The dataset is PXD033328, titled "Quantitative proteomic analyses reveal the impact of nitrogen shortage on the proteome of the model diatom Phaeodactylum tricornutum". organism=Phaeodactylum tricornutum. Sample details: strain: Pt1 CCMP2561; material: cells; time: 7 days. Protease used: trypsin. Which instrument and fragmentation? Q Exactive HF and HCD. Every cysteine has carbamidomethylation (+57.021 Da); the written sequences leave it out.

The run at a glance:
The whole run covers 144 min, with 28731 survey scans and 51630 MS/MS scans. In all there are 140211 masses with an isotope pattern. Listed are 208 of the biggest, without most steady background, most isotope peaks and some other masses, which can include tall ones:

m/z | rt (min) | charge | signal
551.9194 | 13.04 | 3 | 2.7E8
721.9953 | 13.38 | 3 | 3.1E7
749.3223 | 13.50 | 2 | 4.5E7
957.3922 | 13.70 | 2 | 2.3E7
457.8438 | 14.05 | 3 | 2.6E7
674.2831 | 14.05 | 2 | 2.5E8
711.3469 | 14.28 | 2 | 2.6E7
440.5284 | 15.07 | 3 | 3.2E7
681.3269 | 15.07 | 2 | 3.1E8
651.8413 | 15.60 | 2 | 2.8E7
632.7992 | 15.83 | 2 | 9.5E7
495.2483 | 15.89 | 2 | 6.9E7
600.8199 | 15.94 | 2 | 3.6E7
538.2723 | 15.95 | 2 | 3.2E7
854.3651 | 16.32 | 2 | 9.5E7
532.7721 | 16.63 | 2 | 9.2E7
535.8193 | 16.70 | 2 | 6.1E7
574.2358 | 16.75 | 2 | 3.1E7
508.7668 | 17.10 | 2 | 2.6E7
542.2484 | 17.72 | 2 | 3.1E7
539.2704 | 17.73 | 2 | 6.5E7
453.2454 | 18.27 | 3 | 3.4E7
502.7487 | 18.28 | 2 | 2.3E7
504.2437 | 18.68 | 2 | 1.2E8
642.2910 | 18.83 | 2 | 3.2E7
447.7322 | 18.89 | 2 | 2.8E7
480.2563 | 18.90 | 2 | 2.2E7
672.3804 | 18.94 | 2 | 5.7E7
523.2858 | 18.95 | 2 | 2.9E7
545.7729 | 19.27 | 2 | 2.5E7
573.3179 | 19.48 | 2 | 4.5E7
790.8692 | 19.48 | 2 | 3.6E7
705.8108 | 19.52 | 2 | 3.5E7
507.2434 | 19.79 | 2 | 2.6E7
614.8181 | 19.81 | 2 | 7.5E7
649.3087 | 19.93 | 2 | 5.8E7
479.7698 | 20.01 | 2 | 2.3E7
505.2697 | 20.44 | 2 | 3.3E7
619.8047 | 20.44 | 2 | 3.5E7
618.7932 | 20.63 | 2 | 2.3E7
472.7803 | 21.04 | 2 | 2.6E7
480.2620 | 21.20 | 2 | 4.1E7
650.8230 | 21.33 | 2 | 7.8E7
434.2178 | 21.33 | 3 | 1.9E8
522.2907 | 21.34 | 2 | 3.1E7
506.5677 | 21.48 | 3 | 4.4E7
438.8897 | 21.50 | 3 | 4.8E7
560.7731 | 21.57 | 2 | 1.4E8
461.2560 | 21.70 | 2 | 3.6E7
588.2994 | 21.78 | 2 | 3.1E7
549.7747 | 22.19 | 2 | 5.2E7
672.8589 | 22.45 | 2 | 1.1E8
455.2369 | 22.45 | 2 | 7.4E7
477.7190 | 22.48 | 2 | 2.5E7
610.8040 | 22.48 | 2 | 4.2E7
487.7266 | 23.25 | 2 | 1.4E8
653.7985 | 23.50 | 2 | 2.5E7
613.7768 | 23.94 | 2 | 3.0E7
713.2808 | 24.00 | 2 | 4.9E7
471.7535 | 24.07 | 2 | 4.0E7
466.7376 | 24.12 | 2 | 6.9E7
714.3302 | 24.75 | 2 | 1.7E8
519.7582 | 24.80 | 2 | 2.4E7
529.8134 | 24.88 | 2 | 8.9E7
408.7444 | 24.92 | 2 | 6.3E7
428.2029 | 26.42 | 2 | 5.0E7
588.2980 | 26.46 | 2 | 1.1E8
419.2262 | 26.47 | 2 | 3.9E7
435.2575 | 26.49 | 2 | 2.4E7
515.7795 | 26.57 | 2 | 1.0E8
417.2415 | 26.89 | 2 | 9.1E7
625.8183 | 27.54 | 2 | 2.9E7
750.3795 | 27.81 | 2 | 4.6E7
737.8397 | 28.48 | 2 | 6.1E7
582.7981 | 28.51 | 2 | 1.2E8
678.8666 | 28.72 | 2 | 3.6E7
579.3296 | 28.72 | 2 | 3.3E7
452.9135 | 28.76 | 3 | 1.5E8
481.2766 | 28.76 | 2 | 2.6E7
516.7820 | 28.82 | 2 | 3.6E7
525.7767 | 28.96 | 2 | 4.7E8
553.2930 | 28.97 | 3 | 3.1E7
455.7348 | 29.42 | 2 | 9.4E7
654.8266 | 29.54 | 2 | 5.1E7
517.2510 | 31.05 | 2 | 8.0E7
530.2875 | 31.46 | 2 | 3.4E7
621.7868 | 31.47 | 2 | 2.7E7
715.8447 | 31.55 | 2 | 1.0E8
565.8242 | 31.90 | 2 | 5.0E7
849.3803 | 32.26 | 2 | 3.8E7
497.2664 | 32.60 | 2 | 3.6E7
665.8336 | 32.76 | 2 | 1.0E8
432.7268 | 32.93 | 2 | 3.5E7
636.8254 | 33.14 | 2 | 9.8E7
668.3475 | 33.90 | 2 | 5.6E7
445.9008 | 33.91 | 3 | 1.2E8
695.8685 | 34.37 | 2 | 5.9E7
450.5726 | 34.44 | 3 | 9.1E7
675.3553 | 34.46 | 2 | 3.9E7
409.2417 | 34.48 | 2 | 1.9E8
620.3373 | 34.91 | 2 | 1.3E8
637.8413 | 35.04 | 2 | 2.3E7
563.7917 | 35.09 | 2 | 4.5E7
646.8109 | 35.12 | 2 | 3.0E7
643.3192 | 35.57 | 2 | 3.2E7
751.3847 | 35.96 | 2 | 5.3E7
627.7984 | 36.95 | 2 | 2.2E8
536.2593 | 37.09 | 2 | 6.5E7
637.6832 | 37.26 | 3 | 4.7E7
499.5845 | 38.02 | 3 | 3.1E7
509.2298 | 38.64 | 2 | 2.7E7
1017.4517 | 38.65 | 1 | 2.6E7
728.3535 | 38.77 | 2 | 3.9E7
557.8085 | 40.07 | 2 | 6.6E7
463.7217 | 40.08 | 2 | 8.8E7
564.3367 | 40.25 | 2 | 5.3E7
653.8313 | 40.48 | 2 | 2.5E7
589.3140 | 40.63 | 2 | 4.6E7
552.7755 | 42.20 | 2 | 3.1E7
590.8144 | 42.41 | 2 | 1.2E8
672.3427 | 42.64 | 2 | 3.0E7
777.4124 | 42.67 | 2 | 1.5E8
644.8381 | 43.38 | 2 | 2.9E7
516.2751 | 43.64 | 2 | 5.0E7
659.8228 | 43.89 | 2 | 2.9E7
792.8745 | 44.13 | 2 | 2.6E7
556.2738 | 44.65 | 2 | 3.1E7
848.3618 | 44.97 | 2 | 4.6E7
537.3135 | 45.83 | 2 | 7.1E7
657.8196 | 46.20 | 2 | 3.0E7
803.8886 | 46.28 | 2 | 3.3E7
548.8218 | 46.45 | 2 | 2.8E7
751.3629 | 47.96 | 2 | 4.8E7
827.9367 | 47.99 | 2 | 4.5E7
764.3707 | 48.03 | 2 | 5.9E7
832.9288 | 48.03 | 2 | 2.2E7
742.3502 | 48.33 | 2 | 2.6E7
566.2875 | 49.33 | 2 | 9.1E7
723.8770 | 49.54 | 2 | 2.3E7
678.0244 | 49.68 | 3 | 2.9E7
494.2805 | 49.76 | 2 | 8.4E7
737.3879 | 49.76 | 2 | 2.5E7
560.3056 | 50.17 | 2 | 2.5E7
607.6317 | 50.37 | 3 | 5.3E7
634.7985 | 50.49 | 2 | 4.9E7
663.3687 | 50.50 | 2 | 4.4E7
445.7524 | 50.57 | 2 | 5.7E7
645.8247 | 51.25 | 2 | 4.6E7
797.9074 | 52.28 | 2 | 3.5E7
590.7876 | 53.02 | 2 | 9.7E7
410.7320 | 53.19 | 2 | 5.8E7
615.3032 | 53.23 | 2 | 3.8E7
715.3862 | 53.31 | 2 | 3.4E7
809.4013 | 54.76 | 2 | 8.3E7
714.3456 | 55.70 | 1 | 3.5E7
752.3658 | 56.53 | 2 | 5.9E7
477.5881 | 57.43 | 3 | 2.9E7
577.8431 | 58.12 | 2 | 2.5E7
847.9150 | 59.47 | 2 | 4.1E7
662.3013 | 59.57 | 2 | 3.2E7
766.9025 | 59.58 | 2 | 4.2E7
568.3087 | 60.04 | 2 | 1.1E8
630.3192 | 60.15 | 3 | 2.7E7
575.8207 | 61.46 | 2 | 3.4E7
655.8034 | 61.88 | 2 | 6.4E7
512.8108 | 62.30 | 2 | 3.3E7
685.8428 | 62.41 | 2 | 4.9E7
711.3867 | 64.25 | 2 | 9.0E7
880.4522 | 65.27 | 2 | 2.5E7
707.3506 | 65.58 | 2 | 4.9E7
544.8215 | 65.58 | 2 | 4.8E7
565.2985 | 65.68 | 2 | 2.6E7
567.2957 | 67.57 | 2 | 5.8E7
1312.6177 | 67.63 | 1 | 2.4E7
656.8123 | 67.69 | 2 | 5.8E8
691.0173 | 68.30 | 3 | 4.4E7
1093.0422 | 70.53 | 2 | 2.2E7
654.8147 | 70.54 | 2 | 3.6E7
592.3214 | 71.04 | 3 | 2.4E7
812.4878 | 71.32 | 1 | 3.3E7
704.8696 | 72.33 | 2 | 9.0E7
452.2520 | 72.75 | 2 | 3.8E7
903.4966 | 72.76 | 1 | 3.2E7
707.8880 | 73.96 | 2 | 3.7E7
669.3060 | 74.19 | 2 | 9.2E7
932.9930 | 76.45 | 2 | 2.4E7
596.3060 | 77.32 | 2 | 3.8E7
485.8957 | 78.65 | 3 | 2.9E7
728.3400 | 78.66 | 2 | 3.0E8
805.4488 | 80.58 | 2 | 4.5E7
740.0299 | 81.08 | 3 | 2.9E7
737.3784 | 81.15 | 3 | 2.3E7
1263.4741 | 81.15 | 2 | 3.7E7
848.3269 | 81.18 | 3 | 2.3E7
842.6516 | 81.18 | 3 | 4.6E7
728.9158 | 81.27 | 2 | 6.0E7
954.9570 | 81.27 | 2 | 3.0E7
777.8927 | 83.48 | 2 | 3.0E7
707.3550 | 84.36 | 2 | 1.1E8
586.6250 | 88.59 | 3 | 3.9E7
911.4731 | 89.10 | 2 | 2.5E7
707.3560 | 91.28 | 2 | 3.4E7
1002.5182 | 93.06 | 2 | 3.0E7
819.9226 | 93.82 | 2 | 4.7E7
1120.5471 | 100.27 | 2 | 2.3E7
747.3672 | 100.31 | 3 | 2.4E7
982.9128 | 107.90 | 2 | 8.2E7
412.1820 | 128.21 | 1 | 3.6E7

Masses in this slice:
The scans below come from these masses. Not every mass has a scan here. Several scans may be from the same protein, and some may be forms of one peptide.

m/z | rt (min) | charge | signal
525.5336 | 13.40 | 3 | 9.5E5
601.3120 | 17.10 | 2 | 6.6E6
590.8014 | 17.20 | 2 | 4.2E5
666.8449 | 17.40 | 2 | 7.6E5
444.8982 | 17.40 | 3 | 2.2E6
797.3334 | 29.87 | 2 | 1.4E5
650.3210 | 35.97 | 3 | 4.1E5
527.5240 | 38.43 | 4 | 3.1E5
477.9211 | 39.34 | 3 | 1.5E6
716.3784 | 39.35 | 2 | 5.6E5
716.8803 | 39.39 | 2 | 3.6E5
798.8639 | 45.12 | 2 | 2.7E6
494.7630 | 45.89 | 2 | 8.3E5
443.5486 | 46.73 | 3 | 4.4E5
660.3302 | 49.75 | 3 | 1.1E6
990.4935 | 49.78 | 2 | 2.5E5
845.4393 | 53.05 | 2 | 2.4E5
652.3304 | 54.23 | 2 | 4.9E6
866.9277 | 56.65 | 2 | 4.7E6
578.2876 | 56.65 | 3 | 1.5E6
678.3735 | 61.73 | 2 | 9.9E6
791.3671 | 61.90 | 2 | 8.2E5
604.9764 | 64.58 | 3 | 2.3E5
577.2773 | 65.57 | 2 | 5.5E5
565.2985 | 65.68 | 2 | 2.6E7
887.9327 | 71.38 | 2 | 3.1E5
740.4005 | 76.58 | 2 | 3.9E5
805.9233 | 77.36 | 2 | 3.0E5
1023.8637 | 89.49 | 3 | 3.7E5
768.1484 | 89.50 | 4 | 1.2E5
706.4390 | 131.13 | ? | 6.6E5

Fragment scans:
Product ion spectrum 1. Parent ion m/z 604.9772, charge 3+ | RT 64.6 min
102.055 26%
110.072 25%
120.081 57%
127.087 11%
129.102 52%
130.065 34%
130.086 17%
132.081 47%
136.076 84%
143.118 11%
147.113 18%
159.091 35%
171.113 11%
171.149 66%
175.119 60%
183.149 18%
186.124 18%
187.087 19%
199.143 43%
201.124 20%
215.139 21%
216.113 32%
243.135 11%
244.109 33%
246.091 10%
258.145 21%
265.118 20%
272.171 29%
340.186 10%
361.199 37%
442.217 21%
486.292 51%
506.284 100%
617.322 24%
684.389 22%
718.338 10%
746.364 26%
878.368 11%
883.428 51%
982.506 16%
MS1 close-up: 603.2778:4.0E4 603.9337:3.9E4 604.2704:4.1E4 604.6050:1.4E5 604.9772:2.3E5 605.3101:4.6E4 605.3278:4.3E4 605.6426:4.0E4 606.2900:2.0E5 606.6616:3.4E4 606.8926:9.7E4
Sequences that fit:
1) VVIEGFDAVHEAELER [strong, 90%]
From: SUN domain-containing protein (PTTT1_LOCUS3926, A0A8J9WZT5)
Peaks accounted for: a2 at 171.149, y1 at 175.119, immonium F at 120.081, y7 at 883.428, b2 at 199.143, y6 at 746.364, immonium E at 102.055, immonium H at 110.072, y5 at 617.322, y7²⁺ at 442.217, y8 at 982.506

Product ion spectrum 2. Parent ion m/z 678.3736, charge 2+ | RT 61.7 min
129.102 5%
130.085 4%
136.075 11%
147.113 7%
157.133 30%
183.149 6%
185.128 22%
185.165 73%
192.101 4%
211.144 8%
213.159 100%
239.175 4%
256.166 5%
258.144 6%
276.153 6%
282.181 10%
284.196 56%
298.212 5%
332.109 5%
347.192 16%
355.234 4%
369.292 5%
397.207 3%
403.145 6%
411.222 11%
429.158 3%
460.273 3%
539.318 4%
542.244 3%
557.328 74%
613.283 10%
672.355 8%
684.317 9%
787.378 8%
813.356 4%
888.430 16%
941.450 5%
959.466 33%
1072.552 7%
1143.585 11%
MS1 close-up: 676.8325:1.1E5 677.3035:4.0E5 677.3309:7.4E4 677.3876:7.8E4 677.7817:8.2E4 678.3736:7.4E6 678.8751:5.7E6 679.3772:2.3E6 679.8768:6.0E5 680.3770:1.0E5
Sequences that fit:
1) VLAIATDDPLAEK [very strong, 99%]
From: inorganic diphosphatase (PHATRDRAFT_14529, B7G529)
Peaks accounted for: b2 at 213.159, y5 at 557.328, a2 at 185.165, b3 at 284.196, y9 at 959.466, internal LA-CO at 157.133, internal LA at 185.128, y3 at 347.192, y8 at 888.430, y11 at 1143.585, internal PLAE at 411.222, internal PLA at 282.181, y6 at 672.355, internal PL at 211.144, y7 at 787.378, y10 at 1072.552, y1 at 147.113, internal PL-CO at 183.149, y2-H2O at 258.144, y2 at 276.153, internal ATDD at 403.145, internal AIA at 256.166, y1-H2O at 129.102, internal TDD at 332.109, y9-H2O at 941.450, internal LAI at 298.212, y5-H2O at 539.318, y1-NH3 at 130.085, internal TDDP at 429.158, y4 at 460.273, internal DPLA at 397.207

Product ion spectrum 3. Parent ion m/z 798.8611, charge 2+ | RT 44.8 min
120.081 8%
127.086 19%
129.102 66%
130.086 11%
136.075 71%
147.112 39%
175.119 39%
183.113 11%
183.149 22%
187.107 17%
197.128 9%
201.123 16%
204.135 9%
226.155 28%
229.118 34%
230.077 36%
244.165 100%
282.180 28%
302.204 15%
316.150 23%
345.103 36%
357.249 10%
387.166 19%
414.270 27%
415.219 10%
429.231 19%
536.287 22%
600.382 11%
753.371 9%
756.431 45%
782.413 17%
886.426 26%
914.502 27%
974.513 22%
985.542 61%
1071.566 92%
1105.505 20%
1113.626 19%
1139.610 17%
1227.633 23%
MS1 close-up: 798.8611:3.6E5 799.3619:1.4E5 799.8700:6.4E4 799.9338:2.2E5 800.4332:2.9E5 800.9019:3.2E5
Sequences that fit:
1) NDDGSYNM(+15.99)VVEIPK [strong, 90%]
From: inorganic diphosphatase (PHATRDRAFT_14529, B7G529)
Peaks accounted for: y2 at 244.165, immonium Y at 136.075, y1-H2O at 129.102, y1 at 147.112, b2 at 230.077, b3 at 345.103, y2-H2O at 226.155, y1-NH3 at 130.086, y3 at 357.249

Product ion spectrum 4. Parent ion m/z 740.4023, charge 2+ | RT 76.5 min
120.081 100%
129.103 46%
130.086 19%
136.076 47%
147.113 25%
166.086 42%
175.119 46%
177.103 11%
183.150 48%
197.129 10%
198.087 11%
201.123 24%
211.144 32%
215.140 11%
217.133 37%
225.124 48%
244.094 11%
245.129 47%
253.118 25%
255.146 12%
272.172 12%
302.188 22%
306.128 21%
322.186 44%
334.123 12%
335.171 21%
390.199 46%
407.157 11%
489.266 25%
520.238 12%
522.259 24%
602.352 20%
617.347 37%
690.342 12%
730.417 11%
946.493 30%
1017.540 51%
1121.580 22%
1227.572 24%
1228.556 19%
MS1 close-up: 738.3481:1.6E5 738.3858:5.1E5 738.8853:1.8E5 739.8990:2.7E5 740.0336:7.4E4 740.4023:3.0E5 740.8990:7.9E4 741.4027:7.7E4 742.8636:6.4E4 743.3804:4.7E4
Sequences that fit:
1) FPIYQDIIVNEK as its M+1 isotope [very strong, 99%]
From: Plastid lipid-associated protein/fibrillin conserved domain-containing protein (PHATRDRAFT_44977, B7FV52)
Peaks accounted for: immonium F at 120.081, immonium Y at 136.076, b2 at 245.129, y3 at 390.199, y1-H2O at 129.103, a2 at 217.133, y4 at 489.266, y1 at 147.113, y9 at 1121.580, y5 at 602.352, y1-NH3 at 130.086, internal IYQD at 520.238, internal YQD at 407.157

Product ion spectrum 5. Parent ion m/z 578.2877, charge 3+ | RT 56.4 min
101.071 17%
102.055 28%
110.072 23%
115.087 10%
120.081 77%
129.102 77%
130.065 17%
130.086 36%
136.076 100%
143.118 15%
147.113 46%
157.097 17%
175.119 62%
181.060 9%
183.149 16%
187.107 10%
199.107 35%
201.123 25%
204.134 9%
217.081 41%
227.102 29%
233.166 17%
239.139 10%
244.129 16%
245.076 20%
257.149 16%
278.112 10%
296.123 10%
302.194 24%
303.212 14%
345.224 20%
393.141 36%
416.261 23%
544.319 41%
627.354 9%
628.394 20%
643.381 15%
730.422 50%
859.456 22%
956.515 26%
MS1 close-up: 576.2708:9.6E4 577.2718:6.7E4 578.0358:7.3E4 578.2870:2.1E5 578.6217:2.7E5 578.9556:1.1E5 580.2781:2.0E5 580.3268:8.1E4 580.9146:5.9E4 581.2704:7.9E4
Sequences that fit:
1) YNDIGDVPESVQAGIR [very strong, 99%]
From: inorganic diphosphatase (PHATRDRAFT_14529, B7G529)
Peaks accounted for: immonium Y at 136.076, y1 at 175.119, y7 at 730.422, y5 at 544.319, b3 at 393.141, immonium E at 102.055, y9 at 956.515, y4 at 416.261, y8 at 859.456, y3 at 345.224, immonium Q at 101.071, y6 at 643.381, b2 at 278.112

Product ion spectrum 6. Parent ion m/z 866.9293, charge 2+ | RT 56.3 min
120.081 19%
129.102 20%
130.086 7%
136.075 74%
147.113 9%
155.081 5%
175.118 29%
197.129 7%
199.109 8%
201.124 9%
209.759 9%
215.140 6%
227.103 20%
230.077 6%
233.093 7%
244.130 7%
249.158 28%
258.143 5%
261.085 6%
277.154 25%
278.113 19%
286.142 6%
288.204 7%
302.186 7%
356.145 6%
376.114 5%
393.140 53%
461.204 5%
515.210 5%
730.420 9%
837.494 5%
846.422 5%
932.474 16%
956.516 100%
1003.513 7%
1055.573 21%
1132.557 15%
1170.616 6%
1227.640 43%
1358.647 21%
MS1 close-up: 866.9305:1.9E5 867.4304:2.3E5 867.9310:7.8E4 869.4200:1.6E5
Same neutral mass as scan 5, at another charge and at about the same time. The peaks in common include scan 5's b2, b3, y1, y7 and y9.
Sequences that fit:
1) YNDIGDVPESVQAGIR [very strong, 99%]
From: inorganic diphosphatase (PHATRDRAFT_14529, B7G529)
Peaks accounted for: y9 at 956.516, immonium Y at 136.075, b3 at 393.140, y12 at 1227.640, y1 at 175.118, y10 at 1055.573, internal PE at 227.103, b2 at 278.113, y7 at 730.420, internal PE-CO at 199.109, internal VP at 197.129, y2 at 288.204, y11 at 1170.616, b2-NH3 at 261.085, internal ND at 230.077, internal DIG at 286.142, b3-NH3 at 376.114

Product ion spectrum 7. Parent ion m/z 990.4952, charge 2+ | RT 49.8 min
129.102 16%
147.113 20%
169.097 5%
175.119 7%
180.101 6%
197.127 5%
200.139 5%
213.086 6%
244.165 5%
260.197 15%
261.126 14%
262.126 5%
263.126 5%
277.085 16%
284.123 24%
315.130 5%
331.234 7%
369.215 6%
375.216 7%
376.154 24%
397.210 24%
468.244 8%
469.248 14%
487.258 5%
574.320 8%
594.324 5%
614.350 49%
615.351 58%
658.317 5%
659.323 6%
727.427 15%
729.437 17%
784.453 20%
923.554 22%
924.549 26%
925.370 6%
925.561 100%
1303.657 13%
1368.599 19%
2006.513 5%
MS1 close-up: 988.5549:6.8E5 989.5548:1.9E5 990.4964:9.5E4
Sequences that fit:
1) M(+15.99)EVATKEEFNPIAQDIK as its M+1 isotope [strong, 90%]
From: inorganic diphosphatase (PHATRDRAFT_14529, B7G529)
Peaks accounted for: b3 at 376.154, y7 at 784.453, y1 at 147.113, y1-H2O at 129.102, b2 at 277.085, y2 at 260.197, y11 at 1303.657, y5 at 574.320, b2-CH4SO at 213.086, b6-H2O isotope at 659.323, b6-H2O at 658.317

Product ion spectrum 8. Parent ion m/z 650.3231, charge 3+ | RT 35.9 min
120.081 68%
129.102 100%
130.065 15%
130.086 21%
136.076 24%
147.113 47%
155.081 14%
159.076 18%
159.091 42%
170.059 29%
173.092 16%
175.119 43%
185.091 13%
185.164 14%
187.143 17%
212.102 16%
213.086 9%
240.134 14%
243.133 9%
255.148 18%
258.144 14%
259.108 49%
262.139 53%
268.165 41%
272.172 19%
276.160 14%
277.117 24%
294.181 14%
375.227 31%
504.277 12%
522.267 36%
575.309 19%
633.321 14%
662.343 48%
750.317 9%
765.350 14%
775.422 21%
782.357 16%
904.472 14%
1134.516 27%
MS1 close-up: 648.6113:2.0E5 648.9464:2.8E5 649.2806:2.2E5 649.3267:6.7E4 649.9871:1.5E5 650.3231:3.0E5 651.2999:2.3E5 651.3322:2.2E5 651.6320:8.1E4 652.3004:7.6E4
Sequences that fit:
1) ATIVN(+0.98)GEKDDEISAEVTR as its M+1 isotope [strong, 90%]
From: Nucleosome assembly protein (PTTT1_LOCUS4359, A0A8J9S2E6)
Peaks accounted for: y6 at 662.343, y1 at 175.119, b3-H2O at 268.165, y10 at 1134.516, y7 at 775.422, y5 at 575.309, b2 at 173.092, y14²⁺ at 782.357, y8 at 904.472, b2-H2O at 155.081, y4 at 504.277

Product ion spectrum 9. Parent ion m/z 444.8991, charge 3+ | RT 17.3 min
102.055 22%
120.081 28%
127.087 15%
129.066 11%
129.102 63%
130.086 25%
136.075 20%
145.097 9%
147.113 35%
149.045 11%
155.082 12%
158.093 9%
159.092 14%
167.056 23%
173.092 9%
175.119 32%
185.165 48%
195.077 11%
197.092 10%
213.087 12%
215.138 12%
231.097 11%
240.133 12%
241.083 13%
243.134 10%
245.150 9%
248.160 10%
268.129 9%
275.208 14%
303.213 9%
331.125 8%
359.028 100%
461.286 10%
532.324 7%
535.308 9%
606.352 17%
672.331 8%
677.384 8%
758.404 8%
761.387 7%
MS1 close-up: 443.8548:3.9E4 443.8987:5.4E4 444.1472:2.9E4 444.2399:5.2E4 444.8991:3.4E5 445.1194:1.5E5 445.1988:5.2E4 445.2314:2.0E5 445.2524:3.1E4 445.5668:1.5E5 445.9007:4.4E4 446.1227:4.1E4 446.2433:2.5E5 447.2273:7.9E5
Sequences that fit:
1) VIEETNDAWKK [very strong, 99%]
From: inorganic diphosphatase (PHATRDRAFT_14529, B7G529)
Peaks accounted for: y1-H2O at 129.102, a2 at 185.165, y1 at 147.113, y1-NH3 at 130.086, immonium E at 102.055, y2 at 275.208, immonium W at 159.092, y3 at 461.286, internal TND at 331.125, y6 at 761.387, y4 at 532.324

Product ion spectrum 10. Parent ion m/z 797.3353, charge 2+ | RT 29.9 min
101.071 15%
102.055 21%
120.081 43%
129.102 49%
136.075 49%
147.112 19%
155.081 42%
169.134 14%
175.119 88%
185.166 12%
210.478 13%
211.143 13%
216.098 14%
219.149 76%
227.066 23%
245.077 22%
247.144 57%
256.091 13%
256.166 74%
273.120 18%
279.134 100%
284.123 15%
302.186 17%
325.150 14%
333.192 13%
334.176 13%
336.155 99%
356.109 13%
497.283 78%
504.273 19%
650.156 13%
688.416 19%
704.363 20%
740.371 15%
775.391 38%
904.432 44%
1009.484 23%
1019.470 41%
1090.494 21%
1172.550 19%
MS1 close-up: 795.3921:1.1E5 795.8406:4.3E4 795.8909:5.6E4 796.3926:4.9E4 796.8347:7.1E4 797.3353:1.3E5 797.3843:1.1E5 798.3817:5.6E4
Sequences that fit:
1) EDEEADEAAETLDR as its M+1 isotope [very strong, 99%]
From: Uncharacterized protein (PHATRDRAFT_45848, B7FYW7)
Peaks accounted for: y1 at 175.119, y8 at 904.432, y9 at 1019.470, y7 at 775.391, b2-H2O at 227.066, b2 at 245.077, a1 at 102.055, y10 at 1090.494, y6 at 704.363, y4 at 504.273, y2-NH3 at 273.120, b3-H2O at 356.109

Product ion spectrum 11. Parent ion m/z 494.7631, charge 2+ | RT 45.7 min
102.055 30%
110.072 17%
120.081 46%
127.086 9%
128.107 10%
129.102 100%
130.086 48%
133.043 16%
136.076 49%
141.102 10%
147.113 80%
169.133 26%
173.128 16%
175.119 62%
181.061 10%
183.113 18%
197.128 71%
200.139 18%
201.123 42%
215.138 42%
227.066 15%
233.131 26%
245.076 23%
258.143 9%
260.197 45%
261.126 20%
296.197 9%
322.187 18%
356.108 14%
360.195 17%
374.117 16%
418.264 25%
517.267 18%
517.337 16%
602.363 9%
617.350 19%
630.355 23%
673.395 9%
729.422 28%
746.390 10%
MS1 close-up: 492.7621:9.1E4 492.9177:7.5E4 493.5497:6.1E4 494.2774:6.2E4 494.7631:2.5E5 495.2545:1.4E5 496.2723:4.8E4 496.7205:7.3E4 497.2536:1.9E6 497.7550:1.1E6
Sequences that fit:
1) ELEDELLK [very strong, 98%]
From: Plastid lipid-associated protein/fibrillin conserved domain-containing protein (PHATRDRAFT_44977, B7FV52)
Peaks accounted for: y1-H2O at 129.102, y1 at 147.113, y1-NH3 at 130.086, y2 at 260.197, a2 at 215.138, a1 at 102.055, y5 at 617.350, internal EDE at 374.117, internal EDE-H2O at 356.108, y6 at 746.390

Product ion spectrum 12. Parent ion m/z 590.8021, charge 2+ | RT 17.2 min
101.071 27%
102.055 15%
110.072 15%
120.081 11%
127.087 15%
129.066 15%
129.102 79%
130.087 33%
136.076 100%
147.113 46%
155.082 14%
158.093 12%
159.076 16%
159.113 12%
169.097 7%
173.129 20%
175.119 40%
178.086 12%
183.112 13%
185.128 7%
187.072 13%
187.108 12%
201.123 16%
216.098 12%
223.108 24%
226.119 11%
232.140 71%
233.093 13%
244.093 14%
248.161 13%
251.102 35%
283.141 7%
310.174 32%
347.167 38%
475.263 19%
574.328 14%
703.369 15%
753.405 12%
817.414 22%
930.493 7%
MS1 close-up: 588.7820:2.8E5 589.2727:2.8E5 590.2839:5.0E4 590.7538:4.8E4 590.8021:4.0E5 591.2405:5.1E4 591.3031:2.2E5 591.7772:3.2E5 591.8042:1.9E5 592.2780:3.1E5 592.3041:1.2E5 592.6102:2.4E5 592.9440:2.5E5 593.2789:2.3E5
Sequences that fit:
1) YSLNEVKN(+0.98)GR [very strong, 99%]
From: Chlorophyll a-b binding protein, chloroplastic (PTTT1_LOCUS20310, A0A8J9X215)
Peaks accounted for: immonium Y at 136.076, y2 at 232.140, y1 at 175.119, y3 at 347.167, b2 at 251.102, a2 at 223.108, y7 at 817.414, internal SL-CO at 173.129, y4 at 475.263, internal SL at 201.123, immonium E at 102.055, y6 at 703.369, y5 at 574.328, internal NE at 244.093, internal SL-H2O at 183.112, b2-H2O at 233.093, y1-NH3 at 158.093, internal NE-CO at 216.098, y8 at 930.493

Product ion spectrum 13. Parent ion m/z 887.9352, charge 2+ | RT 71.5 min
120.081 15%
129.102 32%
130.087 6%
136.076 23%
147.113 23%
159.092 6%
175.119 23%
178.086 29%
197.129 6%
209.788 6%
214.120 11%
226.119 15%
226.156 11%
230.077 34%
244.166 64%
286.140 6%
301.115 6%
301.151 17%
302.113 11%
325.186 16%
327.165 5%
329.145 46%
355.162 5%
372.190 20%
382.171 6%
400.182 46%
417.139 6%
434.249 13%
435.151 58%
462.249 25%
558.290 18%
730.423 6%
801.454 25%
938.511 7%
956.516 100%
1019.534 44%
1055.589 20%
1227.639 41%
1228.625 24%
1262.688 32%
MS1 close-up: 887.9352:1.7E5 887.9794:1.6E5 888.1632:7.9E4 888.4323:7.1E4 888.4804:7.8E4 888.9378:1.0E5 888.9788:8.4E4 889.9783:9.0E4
Sequences that fit:
1) (+42.01)-YNDIGDVPESVQAGIR [weak, 40%]
From: inorganic diphosphatase (PHATRDRAFT_14529, B7G529), if the peptide is right
Peaks accounted for: y9 at 956.516, b3 at 435.151, internal NDIG at 400.182, y12 at 1227.639, a1 at 178.086, y1 at 175.119, immonium Y at 136.076, y10 at 1055.589, b2-H2O at 302.113, y9-H2O at 938.511, y7 at 730.423, internal DIG at 286.140, b3-H2O at 417.139

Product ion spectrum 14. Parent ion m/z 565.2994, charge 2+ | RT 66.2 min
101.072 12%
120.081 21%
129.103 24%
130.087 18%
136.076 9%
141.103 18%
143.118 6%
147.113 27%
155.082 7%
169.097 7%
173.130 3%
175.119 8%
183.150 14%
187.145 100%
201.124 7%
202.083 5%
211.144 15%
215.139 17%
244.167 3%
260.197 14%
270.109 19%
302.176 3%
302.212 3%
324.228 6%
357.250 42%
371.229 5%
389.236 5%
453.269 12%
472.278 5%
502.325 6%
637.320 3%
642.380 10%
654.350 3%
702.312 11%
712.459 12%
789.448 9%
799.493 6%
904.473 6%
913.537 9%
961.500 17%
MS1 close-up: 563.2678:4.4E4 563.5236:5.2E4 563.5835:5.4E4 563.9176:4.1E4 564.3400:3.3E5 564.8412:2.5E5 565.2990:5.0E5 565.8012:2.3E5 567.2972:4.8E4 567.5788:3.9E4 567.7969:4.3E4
Sequences that fit:
1) APGDFGLDPLK [very strong, 99%]
From: Chlorophyll a-b binding protein, chloroplastic (PTTT1_LOCUS20310, A0A8J9X215)
Peaks accounted for: y3 at 357.250, y1 at 147.113, y1-H2O at 129.103, immonium F at 120.081, internal PGD at 270.109, a2 at 141.103, y1-NH3 at 130.087, y9 at 961.500, y2 at 260.197, y6 at 642.380, y7 at 789.448, b2 at 169.097, y8 at 904.473, y4 at 472.278
Further peaks fit a co-eluting peptide: TLNSPLLEIK (2+, m/z 564.34): b2 at 215.139, y4 at 502.325, y6 at 712.459, y7 at 799.493, y8 at 913.537

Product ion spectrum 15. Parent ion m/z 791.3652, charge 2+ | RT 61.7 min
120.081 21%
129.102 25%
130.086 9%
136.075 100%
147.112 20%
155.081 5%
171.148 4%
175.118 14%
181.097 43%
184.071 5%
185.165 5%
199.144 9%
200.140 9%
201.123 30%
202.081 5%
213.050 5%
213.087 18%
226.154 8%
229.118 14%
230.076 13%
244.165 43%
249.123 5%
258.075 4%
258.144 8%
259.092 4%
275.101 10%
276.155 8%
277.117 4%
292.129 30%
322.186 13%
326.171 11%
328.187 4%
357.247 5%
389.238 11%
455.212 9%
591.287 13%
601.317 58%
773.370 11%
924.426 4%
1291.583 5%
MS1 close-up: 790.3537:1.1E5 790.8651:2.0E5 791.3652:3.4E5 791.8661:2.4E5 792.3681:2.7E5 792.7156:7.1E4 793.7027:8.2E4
Sequences that fit:
1) NDDGSYNMVVEIPK as its M+1 isotope [moderate, 75%]
From: inorganic diphosphatase (PHATRDRAFT_14529, B7G529), if the peptide is right
Peaks accounted for: immonium Y at 136.075, y2 at 244.165, y1-H2O at 129.102, y1 at 147.112, b2 at 230.076, y1-NH3 at 130.086, y2-H2O at 226.154, a2 at 202.081, b2-NH3 at 213.050, y3 at 357.247, internal VVE at 328.187

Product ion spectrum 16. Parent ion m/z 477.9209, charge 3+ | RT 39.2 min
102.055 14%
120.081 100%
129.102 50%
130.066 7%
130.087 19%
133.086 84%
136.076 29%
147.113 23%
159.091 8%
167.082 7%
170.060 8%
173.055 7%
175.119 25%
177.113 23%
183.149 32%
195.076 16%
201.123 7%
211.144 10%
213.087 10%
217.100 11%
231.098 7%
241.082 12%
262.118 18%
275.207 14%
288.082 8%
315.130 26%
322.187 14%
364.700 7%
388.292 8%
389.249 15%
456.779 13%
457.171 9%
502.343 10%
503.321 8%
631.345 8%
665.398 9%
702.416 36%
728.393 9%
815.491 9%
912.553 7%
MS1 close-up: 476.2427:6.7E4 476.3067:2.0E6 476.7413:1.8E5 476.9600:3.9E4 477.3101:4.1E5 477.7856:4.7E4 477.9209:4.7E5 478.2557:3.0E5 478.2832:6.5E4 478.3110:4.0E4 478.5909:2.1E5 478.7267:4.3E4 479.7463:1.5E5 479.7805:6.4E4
Sequences that fit:
1) EEFNPIAQDIKK [very strong, 99%]
From: inorganic diphosphatase (PHATRDRAFT_14529, B7G529)
Peaks accounted for: immonium F at 120.081, y1-H2O at 129.102, y6 at 702.416, internal AQD at 315.130, y1 at 147.113, y1-NH3 at 130.087, y2 at 275.207, a1 at 102.055, y8²⁺ at 456.779, b2-H2O at 241.082, y3 at 388.292, y4 at 503.321, y8 at 912.553, a2 at 231.098

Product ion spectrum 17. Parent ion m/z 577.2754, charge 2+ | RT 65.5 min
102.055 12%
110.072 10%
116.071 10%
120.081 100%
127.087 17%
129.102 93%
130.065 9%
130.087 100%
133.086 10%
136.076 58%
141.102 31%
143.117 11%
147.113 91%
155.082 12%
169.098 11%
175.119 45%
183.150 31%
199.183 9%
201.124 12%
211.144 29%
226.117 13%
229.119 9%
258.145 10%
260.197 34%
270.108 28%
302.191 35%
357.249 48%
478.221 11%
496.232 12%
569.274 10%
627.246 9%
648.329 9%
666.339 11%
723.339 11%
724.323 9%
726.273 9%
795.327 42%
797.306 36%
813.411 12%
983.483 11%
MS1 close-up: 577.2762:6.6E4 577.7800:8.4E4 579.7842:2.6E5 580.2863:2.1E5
Against scan 14, this peptide measures about 23.95 Da heavier. Recurring here: that scan's b2, y1, y2 and y3. Shifted by that mass: that scan's y4 to 496.232, y6 to 666.339, y7 to 813.411.
Sequences that fit:
1) APGDFGLDPLK + an aluminium ion in place of three protons (+23.958 Da) (site open) [strong, 90%]
From: Chlorophyll a-b binding protein, chloroplastic (PTTT1_LOCUS20310, A0A8J9X215)
Peaks accounted for: y1-NH3 at 130.087, immonium F at 120.081, y1-H2O at 129.102, y1 at 147.113, y3 at 357.249, b8 at 797.306, y2 at 260.197, internal PL-CO at 183.150, a2 at 141.102, internal PL at 211.144, internal PGD at 270.108, internal PG-CO at 127.087, b3 at 226.117, y7 at 813.411, internal PG at 155.082, y4 at 496.232, b2 at 169.098, y6 at 666.339, y4-H2O at 478.221, y6-H2O at 648.329

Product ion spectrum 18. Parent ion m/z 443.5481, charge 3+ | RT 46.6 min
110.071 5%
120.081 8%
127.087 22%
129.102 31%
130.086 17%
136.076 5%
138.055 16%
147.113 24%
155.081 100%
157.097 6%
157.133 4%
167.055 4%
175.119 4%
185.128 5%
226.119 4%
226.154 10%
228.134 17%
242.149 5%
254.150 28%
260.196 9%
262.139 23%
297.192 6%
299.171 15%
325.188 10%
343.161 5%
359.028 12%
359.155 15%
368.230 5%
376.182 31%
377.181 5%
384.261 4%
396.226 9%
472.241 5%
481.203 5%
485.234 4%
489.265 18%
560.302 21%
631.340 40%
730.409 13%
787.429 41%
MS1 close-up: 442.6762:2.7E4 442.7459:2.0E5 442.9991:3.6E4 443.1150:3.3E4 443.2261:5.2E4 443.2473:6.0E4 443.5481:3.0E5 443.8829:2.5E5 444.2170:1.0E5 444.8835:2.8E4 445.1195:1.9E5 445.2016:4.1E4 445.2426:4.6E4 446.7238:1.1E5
Sequences that fit:
1) AM(+15.99)SPWHDIDLK [weak, 60%]
From: inorganic diphosphatase (PHATRDRAFT_14529, B7G529), if the peptide is right
Peaks accounted for: b2-CH4SO at 155.081, y1-H2O at 129.102, y1 at 147.113, y1-NH3 at 130.086, y2 at 260.196, immonium H at 110.071

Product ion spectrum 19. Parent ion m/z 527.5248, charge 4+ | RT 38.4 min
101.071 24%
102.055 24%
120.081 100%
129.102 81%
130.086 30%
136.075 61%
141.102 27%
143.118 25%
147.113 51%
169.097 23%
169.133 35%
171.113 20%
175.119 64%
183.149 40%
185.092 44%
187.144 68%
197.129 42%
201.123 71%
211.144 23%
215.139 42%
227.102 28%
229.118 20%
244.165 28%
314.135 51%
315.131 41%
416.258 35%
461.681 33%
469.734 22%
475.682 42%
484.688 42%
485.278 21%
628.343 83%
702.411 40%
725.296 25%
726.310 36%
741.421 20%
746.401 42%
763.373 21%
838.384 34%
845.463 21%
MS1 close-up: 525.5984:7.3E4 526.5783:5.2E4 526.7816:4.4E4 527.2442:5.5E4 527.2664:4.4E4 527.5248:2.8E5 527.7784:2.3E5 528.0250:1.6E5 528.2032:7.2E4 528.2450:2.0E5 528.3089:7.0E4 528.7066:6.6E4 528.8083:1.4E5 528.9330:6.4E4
Sequences that fit:
1) LSEQFLKLAQDLDVM(+15.99)DPK as its M+1 isotope [very weak, 35%]
2) M(+15.99)EVATKEEFNPIAQDIKK [very weak, 25%]
Fragments explained for the first candidate: immonium F at 120.081, b11-H2O²⁺ at 628.343, y1-H2O at 129.102, b2 at 201.123, y1 at 147.113, internal AQD at 315.131, y1-NH3 at 130.086, y2 at 244.165, immonium Q at 101.071, immonium E at 102.055

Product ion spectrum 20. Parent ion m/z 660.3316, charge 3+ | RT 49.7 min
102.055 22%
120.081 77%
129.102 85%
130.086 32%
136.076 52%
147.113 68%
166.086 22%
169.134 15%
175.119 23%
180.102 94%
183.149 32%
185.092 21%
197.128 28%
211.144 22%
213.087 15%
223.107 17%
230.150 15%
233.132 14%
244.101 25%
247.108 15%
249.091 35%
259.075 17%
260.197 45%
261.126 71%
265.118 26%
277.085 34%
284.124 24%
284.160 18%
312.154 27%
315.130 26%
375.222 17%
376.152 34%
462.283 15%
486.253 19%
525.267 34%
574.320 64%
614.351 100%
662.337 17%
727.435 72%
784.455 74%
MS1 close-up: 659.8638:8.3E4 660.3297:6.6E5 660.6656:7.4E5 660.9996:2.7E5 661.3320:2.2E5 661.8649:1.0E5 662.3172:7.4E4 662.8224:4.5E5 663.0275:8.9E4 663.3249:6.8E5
Sequences that fit:
1) M(+15.99)EVATKEEFNPIAQDIK [strong, 90%]
From: inorganic diphosphatase (PHATRDRAFT_14529, B7G529)
Peaks accounted for: y1-H2O at 129.102, immonium F at 120.081, y7 at 784.455, y1 at 147.113, y5 at 574.320, y2 at 260.197, a2 at 249.091, internal PIAQD at 525.267, b3 at 376.152, b2 at 277.085, y1-NH3 at 130.086, b3-CH4SO at 312.154, internal AQD at 315.130, immonium E at 102.055, y4-NH3 at 486.253, b2-H2O at 259.075, y3 at 375.222, b2-CH4SO at 213.087

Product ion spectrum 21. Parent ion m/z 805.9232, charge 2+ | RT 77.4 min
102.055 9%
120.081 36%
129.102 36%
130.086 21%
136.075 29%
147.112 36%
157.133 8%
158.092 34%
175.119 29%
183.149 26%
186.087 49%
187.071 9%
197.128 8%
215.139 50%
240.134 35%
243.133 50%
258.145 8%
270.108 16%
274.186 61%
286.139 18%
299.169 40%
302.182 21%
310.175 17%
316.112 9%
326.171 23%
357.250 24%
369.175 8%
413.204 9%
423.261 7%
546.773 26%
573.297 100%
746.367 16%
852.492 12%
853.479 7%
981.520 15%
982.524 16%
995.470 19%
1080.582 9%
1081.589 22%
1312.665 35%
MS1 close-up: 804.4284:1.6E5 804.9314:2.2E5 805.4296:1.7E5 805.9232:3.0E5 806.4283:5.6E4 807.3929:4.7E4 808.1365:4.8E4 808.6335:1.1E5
Sequences that fit:
1) NAIPLDSIVDPSDVR [strong, 90%]
From: SUN domain-containing protein (PTTT1_LOCUS3926, A0A8J9WZT5)
Peaks accounted for: y5 at 573.297, y2 at 274.186, b2 at 186.087, b3 at 299.169, y12 at 1312.665, a2 at 158.092, y1 at 175.119, internal PLD at 326.171, internal PLDS at 413.204

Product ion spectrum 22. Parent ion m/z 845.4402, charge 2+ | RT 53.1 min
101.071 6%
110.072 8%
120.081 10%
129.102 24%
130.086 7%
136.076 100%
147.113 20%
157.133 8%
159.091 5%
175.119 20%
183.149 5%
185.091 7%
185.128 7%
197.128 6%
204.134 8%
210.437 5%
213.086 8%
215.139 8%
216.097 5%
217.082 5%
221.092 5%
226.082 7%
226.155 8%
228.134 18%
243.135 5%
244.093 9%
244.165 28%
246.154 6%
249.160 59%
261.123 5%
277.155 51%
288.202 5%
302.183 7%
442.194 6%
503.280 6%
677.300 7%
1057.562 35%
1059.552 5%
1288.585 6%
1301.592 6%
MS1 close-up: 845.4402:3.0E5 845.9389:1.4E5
Sequences that fit:
1) YLLNEPSEQLTSAPK [strong, 90%]
From: SUN domain-containing protein (PTTT1_LOCUS3926, A0A8J9WZT5)
Peaks accounted for: immonium Y at 136.076, a2 at 249.160, b2 at 277.155, y2 at 244.165, y1-H2O at 129.102, y1 at 147.113, internal LN at 228.134, internal NE at 244.093, y2-H2O at 226.155, internal LT at 215.139, internal PS at 185.091, y1-NH3 at 130.086, internal NE-H2O at 226.082, internal LT-H2O at 197.128, internal PSEQ at 442.194, y5 at 503.280, immonium Q at 101.071, internal NE-CO at 216.097, internal SE at 217.082

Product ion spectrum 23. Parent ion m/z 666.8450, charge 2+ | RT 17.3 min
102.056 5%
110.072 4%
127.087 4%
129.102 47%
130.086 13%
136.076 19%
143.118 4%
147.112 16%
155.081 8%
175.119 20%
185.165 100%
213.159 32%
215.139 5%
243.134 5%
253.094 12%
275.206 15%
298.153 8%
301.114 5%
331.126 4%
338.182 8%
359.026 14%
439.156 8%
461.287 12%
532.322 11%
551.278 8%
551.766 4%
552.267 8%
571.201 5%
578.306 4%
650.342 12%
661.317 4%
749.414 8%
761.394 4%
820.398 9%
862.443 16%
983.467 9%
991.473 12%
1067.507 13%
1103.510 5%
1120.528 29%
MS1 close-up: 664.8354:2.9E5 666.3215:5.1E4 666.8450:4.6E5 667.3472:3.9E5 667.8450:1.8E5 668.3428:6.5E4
Same neutral mass as scan 9, at another charge and at about the same time. Recurring here: that scan's y1, y2, y3, y4 and y6.
Sequences that fit:
1) VIEETNDAWKK [very strong, 99%]
From: inorganic diphosphatase (PHATRDRAFT_14529, B7G529)
Peaks accounted for: a2 at 185.165, y1-H2O at 129.102, b2 at 213.159, y9 at 1120.528, y7 at 862.443, y1 at 147.112, y2 at 275.206, y1-NH3 at 130.086, y3 at 461.287, y8 at 991.473, y4 at 532.322, internal IE at 243.134, internal NDA at 301.114, y9-NH3 at 1103.510, internal IE-CO at 215.139, immonium E at 102.056, y6 at 761.394, internal TND at 331.126, y9-H2O²⁺ at 551.766

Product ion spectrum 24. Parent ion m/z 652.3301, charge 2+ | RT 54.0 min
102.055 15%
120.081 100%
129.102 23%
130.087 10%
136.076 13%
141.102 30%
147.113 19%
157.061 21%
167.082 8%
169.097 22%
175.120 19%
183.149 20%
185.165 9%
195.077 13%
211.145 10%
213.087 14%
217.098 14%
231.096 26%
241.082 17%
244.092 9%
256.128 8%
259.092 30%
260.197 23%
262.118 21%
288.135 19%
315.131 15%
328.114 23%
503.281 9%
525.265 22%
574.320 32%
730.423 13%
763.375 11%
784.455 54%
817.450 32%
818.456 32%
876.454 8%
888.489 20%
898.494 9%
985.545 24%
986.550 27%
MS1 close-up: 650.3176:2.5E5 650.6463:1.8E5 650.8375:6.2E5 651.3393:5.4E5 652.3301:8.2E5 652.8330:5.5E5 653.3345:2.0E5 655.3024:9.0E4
Relative to scan 16, the neutral mass is about 128.10 Da lighter. The peaks in common include scan 16's y1. Moved by the same mass: scan 16's y3 to 260.197 (y2 here), y6 to 574.320 (y5 here), y8 to 784.455 (y7 here).
Sequences that fit:
1) EEFNPIAQDIK [very strong, 99%]
From: inorganic diphosphatase (PHATRDRAFT_14529, B7G529)
Peaks accounted for: immonium F at 120.081, y7 at 784.455, y5 at 574.320, b2 at 259.092, a2 at 231.096, y2 at 260.197, y1-H2O at 129.102, internal PIAQD at 525.265, internal FN at 262.118, internal PI-CO at 183.149, y1 at 147.113, b2-H2O at 241.082, a1 at 102.055, internal AQD at 315.131, internal PI at 211.145, y1-NH3 at 130.087, y8 at 898.494, internal QD at 244.092, y4 at 503.281
Further peaks fit a co-eluting peptide: EWPASGGAIGSIR (2+, m/z 650.84): y1 at 175.120, y8 at 730.423, y9 at 817.450, y10 at 888.489, y11 at 985.545

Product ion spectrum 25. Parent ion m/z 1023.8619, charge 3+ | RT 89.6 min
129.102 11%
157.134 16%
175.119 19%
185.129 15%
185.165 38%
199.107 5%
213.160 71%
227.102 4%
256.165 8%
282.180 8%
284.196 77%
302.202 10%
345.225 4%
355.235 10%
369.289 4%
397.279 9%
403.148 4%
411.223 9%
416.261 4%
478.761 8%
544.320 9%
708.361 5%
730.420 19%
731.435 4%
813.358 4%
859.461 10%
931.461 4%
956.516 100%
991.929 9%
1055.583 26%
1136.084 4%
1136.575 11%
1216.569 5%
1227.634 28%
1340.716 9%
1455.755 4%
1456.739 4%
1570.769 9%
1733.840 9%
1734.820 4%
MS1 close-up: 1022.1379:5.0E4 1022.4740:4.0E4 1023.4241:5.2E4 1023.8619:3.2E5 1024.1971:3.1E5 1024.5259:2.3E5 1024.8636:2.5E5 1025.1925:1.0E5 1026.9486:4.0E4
Relative to scan 6, this peptide measures about 1336.72 Da heavier. Recurring here: scan 6's y1, y7, y9, y10 and y12.
Sequences that fit:
1) VLAIATDDPLAEKYNDIGDVPESVQAGIR [very strong, 99%]
From: inorganic diphosphatase (PHATRDRAFT_14529, B7G529)
Peaks accounted for: y9 at 956.516, b3 at 284.196, b2 at 213.160, a2 at 185.165, y12 at 1227.634, y10 at 1055.583, y1 at 175.119, y7 at 730.420, internal LA-CO at 157.134, internal LA at 185.129, y8 at 859.461, y13 at 1340.716, internal PLAE at 411.223, y5 at 544.320, b4 at 397.279, y9²⁺ at 478.761, internal AIA at 256.165, internal PLA at 282.180, internal PE-CO at 199.107, y21²⁺ at 1136.084, y14 at 1455.755, internal PE at 227.102, internal ATDD at 403.148, y3 at 345.225, y4 at 416.261

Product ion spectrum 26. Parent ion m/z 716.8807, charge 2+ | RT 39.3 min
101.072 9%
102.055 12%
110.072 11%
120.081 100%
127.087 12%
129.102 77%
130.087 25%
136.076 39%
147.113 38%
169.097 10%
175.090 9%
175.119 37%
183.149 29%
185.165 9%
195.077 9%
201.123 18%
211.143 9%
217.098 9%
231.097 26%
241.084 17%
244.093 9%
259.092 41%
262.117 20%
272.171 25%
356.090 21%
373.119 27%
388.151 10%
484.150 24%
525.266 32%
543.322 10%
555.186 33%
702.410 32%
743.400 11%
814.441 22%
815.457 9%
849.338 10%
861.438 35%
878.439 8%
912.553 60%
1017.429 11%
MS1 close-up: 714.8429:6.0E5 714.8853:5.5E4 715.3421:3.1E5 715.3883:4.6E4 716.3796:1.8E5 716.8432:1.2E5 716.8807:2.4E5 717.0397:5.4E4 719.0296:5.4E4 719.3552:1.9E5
Sequences that fit:
1) EEFNPIAQDIKK as its M+1 isotope [moderate, 80%]
From: inorganic diphosphatase (PHATRDRAFT_14529, B7G529), if the peptide is right
Peaks accounted for: immonium F at 120.081, y1-H2O at 129.102, y8 at 912.553, b2 at 259.092, y1 at 147.113, internal PIAQD at 525.266, y6 at 702.410, a2 at 231.097, y1-NH3 at 130.087, b2-H2O at 241.084, a1 at 102.055, b3-H2O at 388.151, immonium Q at 101.072

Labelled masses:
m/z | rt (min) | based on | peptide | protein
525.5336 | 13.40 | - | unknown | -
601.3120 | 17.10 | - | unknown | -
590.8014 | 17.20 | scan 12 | YSLNEVKN(+0.98)GR | Chlorophyll a-b binding protein, chloroplastic (A0A8J9X215)
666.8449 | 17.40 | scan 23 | VIEETNDAWKK | inorganic diphosphatase (B7G529)
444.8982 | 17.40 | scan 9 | VIEETNDAWKK | inorganic diphosphatase (B7G529)
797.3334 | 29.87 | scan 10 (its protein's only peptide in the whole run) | EDEEADEAAETLDR as its M+1 isotope | Uncharacterized protein (B7FYW7) (rests on one peptide)
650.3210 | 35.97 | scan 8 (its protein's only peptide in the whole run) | ATIVN(+0.98)GEKDDEISAEVTR as its M+1 isotope | Nucleosome assembly protein (A0A8J9S2E6) (rests on one peptide)
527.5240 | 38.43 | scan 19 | LSEQFLKLAQDLDVM(+15.99)DPK as its M+1 isotope (only a guess) | -
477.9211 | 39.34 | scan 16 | EEFNPIAQDIKK | inorganic diphosphatase (B7G529)
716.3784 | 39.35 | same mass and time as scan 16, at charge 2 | EEFNPIAQDIKK | inorganic diphosphatase (B7G529)
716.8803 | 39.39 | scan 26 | EEFNPIAQDIKK as its M+1 isotope (uncertain) | inorganic diphosphatase (B7G529), if the peptide is right
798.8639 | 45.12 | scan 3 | NDDGSYNM(+15.99)VVEIPK | inorganic diphosphatase (B7G529)
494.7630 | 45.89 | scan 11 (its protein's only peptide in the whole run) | ELEDELLK | Plastid lipid-associated protein/fibrillin conserved domain-containing protein (B7FV52) (rests on one peptide)
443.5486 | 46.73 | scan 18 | AM(+15.99)SPWHDIDLK (uncertain) | inorganic diphosphatase (B7G529), if the peptide is right
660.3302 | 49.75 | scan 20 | M(+15.99)EVATKEEFNPIAQDIK | inorganic diphosphatase (B7G529)
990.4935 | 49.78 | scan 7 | M(+15.99)EVATKEEFNPIAQDIK as its M+1 isotope | inorganic diphosphatase (B7G529)
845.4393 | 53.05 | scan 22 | YLLNEPSEQLTSAPK | SUN domain-containing protein (A0A8J9WZT5)
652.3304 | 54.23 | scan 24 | EEFNPIAQDIK | inorganic diphosphatase (B7G529)
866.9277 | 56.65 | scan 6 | YNDIGDVPESVQAGIR | inorganic diphosphatase (B7G529)
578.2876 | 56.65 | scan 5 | YNDIGDVPESVQAGIR | inorganic diphosphatase (B7G529)
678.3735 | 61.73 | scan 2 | VLAIATDDPLAEK | inorganic diphosphatase (B7G529)
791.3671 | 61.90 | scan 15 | NDDGSYNMVVEIPK as its M+1 isotope (uncertain) | inorganic diphosphatase (B7G529), if the peptide is right
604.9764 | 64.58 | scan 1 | VVIEGFDAVHEAELER | SUN domain-containing protein (A0A8J9WZT5)
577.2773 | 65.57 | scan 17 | APGDFGLDPLK + an aluminium ion in place of three protons (+23.958 Da) (site open) | Chlorophyll a-b binding protein, chloroplastic (A0A8J9X215)
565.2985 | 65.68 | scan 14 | APGDFGLDPLK | Chlorophyll a-b binding protein, chloroplastic (A0A8J9X215)
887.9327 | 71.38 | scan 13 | (+42.01)-YNDIGDVPESVQAGIR (only a guess) | inorganic diphosphatase (B7G529), if the peptide is right
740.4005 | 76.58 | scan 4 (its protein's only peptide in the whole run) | FPIYQDIIVNEK as its M+1 isotope | Plastid lipid-associated protein/fibrillin conserved domain-containing protein (B7FV52) (rests on one peptide)
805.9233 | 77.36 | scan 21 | NAIPLDSIVDPSDVR | SUN domain-containing protein (A0A8J9WZT5)
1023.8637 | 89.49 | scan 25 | VLAIATDDPLAEKYNDIGDVPESVQAGIR | inorganic diphosphatase (B7G529)
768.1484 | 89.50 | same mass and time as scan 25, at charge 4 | VLAIATDDPLAEKYNDIGDVPESVQAGIR | inorganic diphosphatase (B7G529)
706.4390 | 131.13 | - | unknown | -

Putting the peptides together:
- Scans 1, 21 and 22: 3 peptides of SUN domain-containing protein (PTTT1_LOCUS3926, A0A8J9WZT5). These scans cover residues 98-113, 136-150 and 324-338 of its 450 residues.
- Scans 2, 3, 5, 6, 7, 9, 16, 20, 23, 24 and 25: 8 peptides of inorganic diphosphatase (PHATRDRAFT_14529, B7G529). These scans cover residues 35-48, 54-71, 147-175 and 207-217 of its 232 residues. Scans 13, 15, 18 and 26 may belong here too.
- Scans 4 and 11: 2 peptides of Plastid lipid-associated protein/fibrillin conserved domain-containing protein (PHATRDRAFT_44977, B7FV52). These scans cover residues 45-52 and 118-129 of its 236 residues.
- Scans 12, 14 and 17: 2 peptides of Chlorophyll a-b binding protein, chloroplastic (PTTT1_LOCUS20310, A0A8J9X215). These scans cover residues 110-120 and 131-140 of its 169 residues.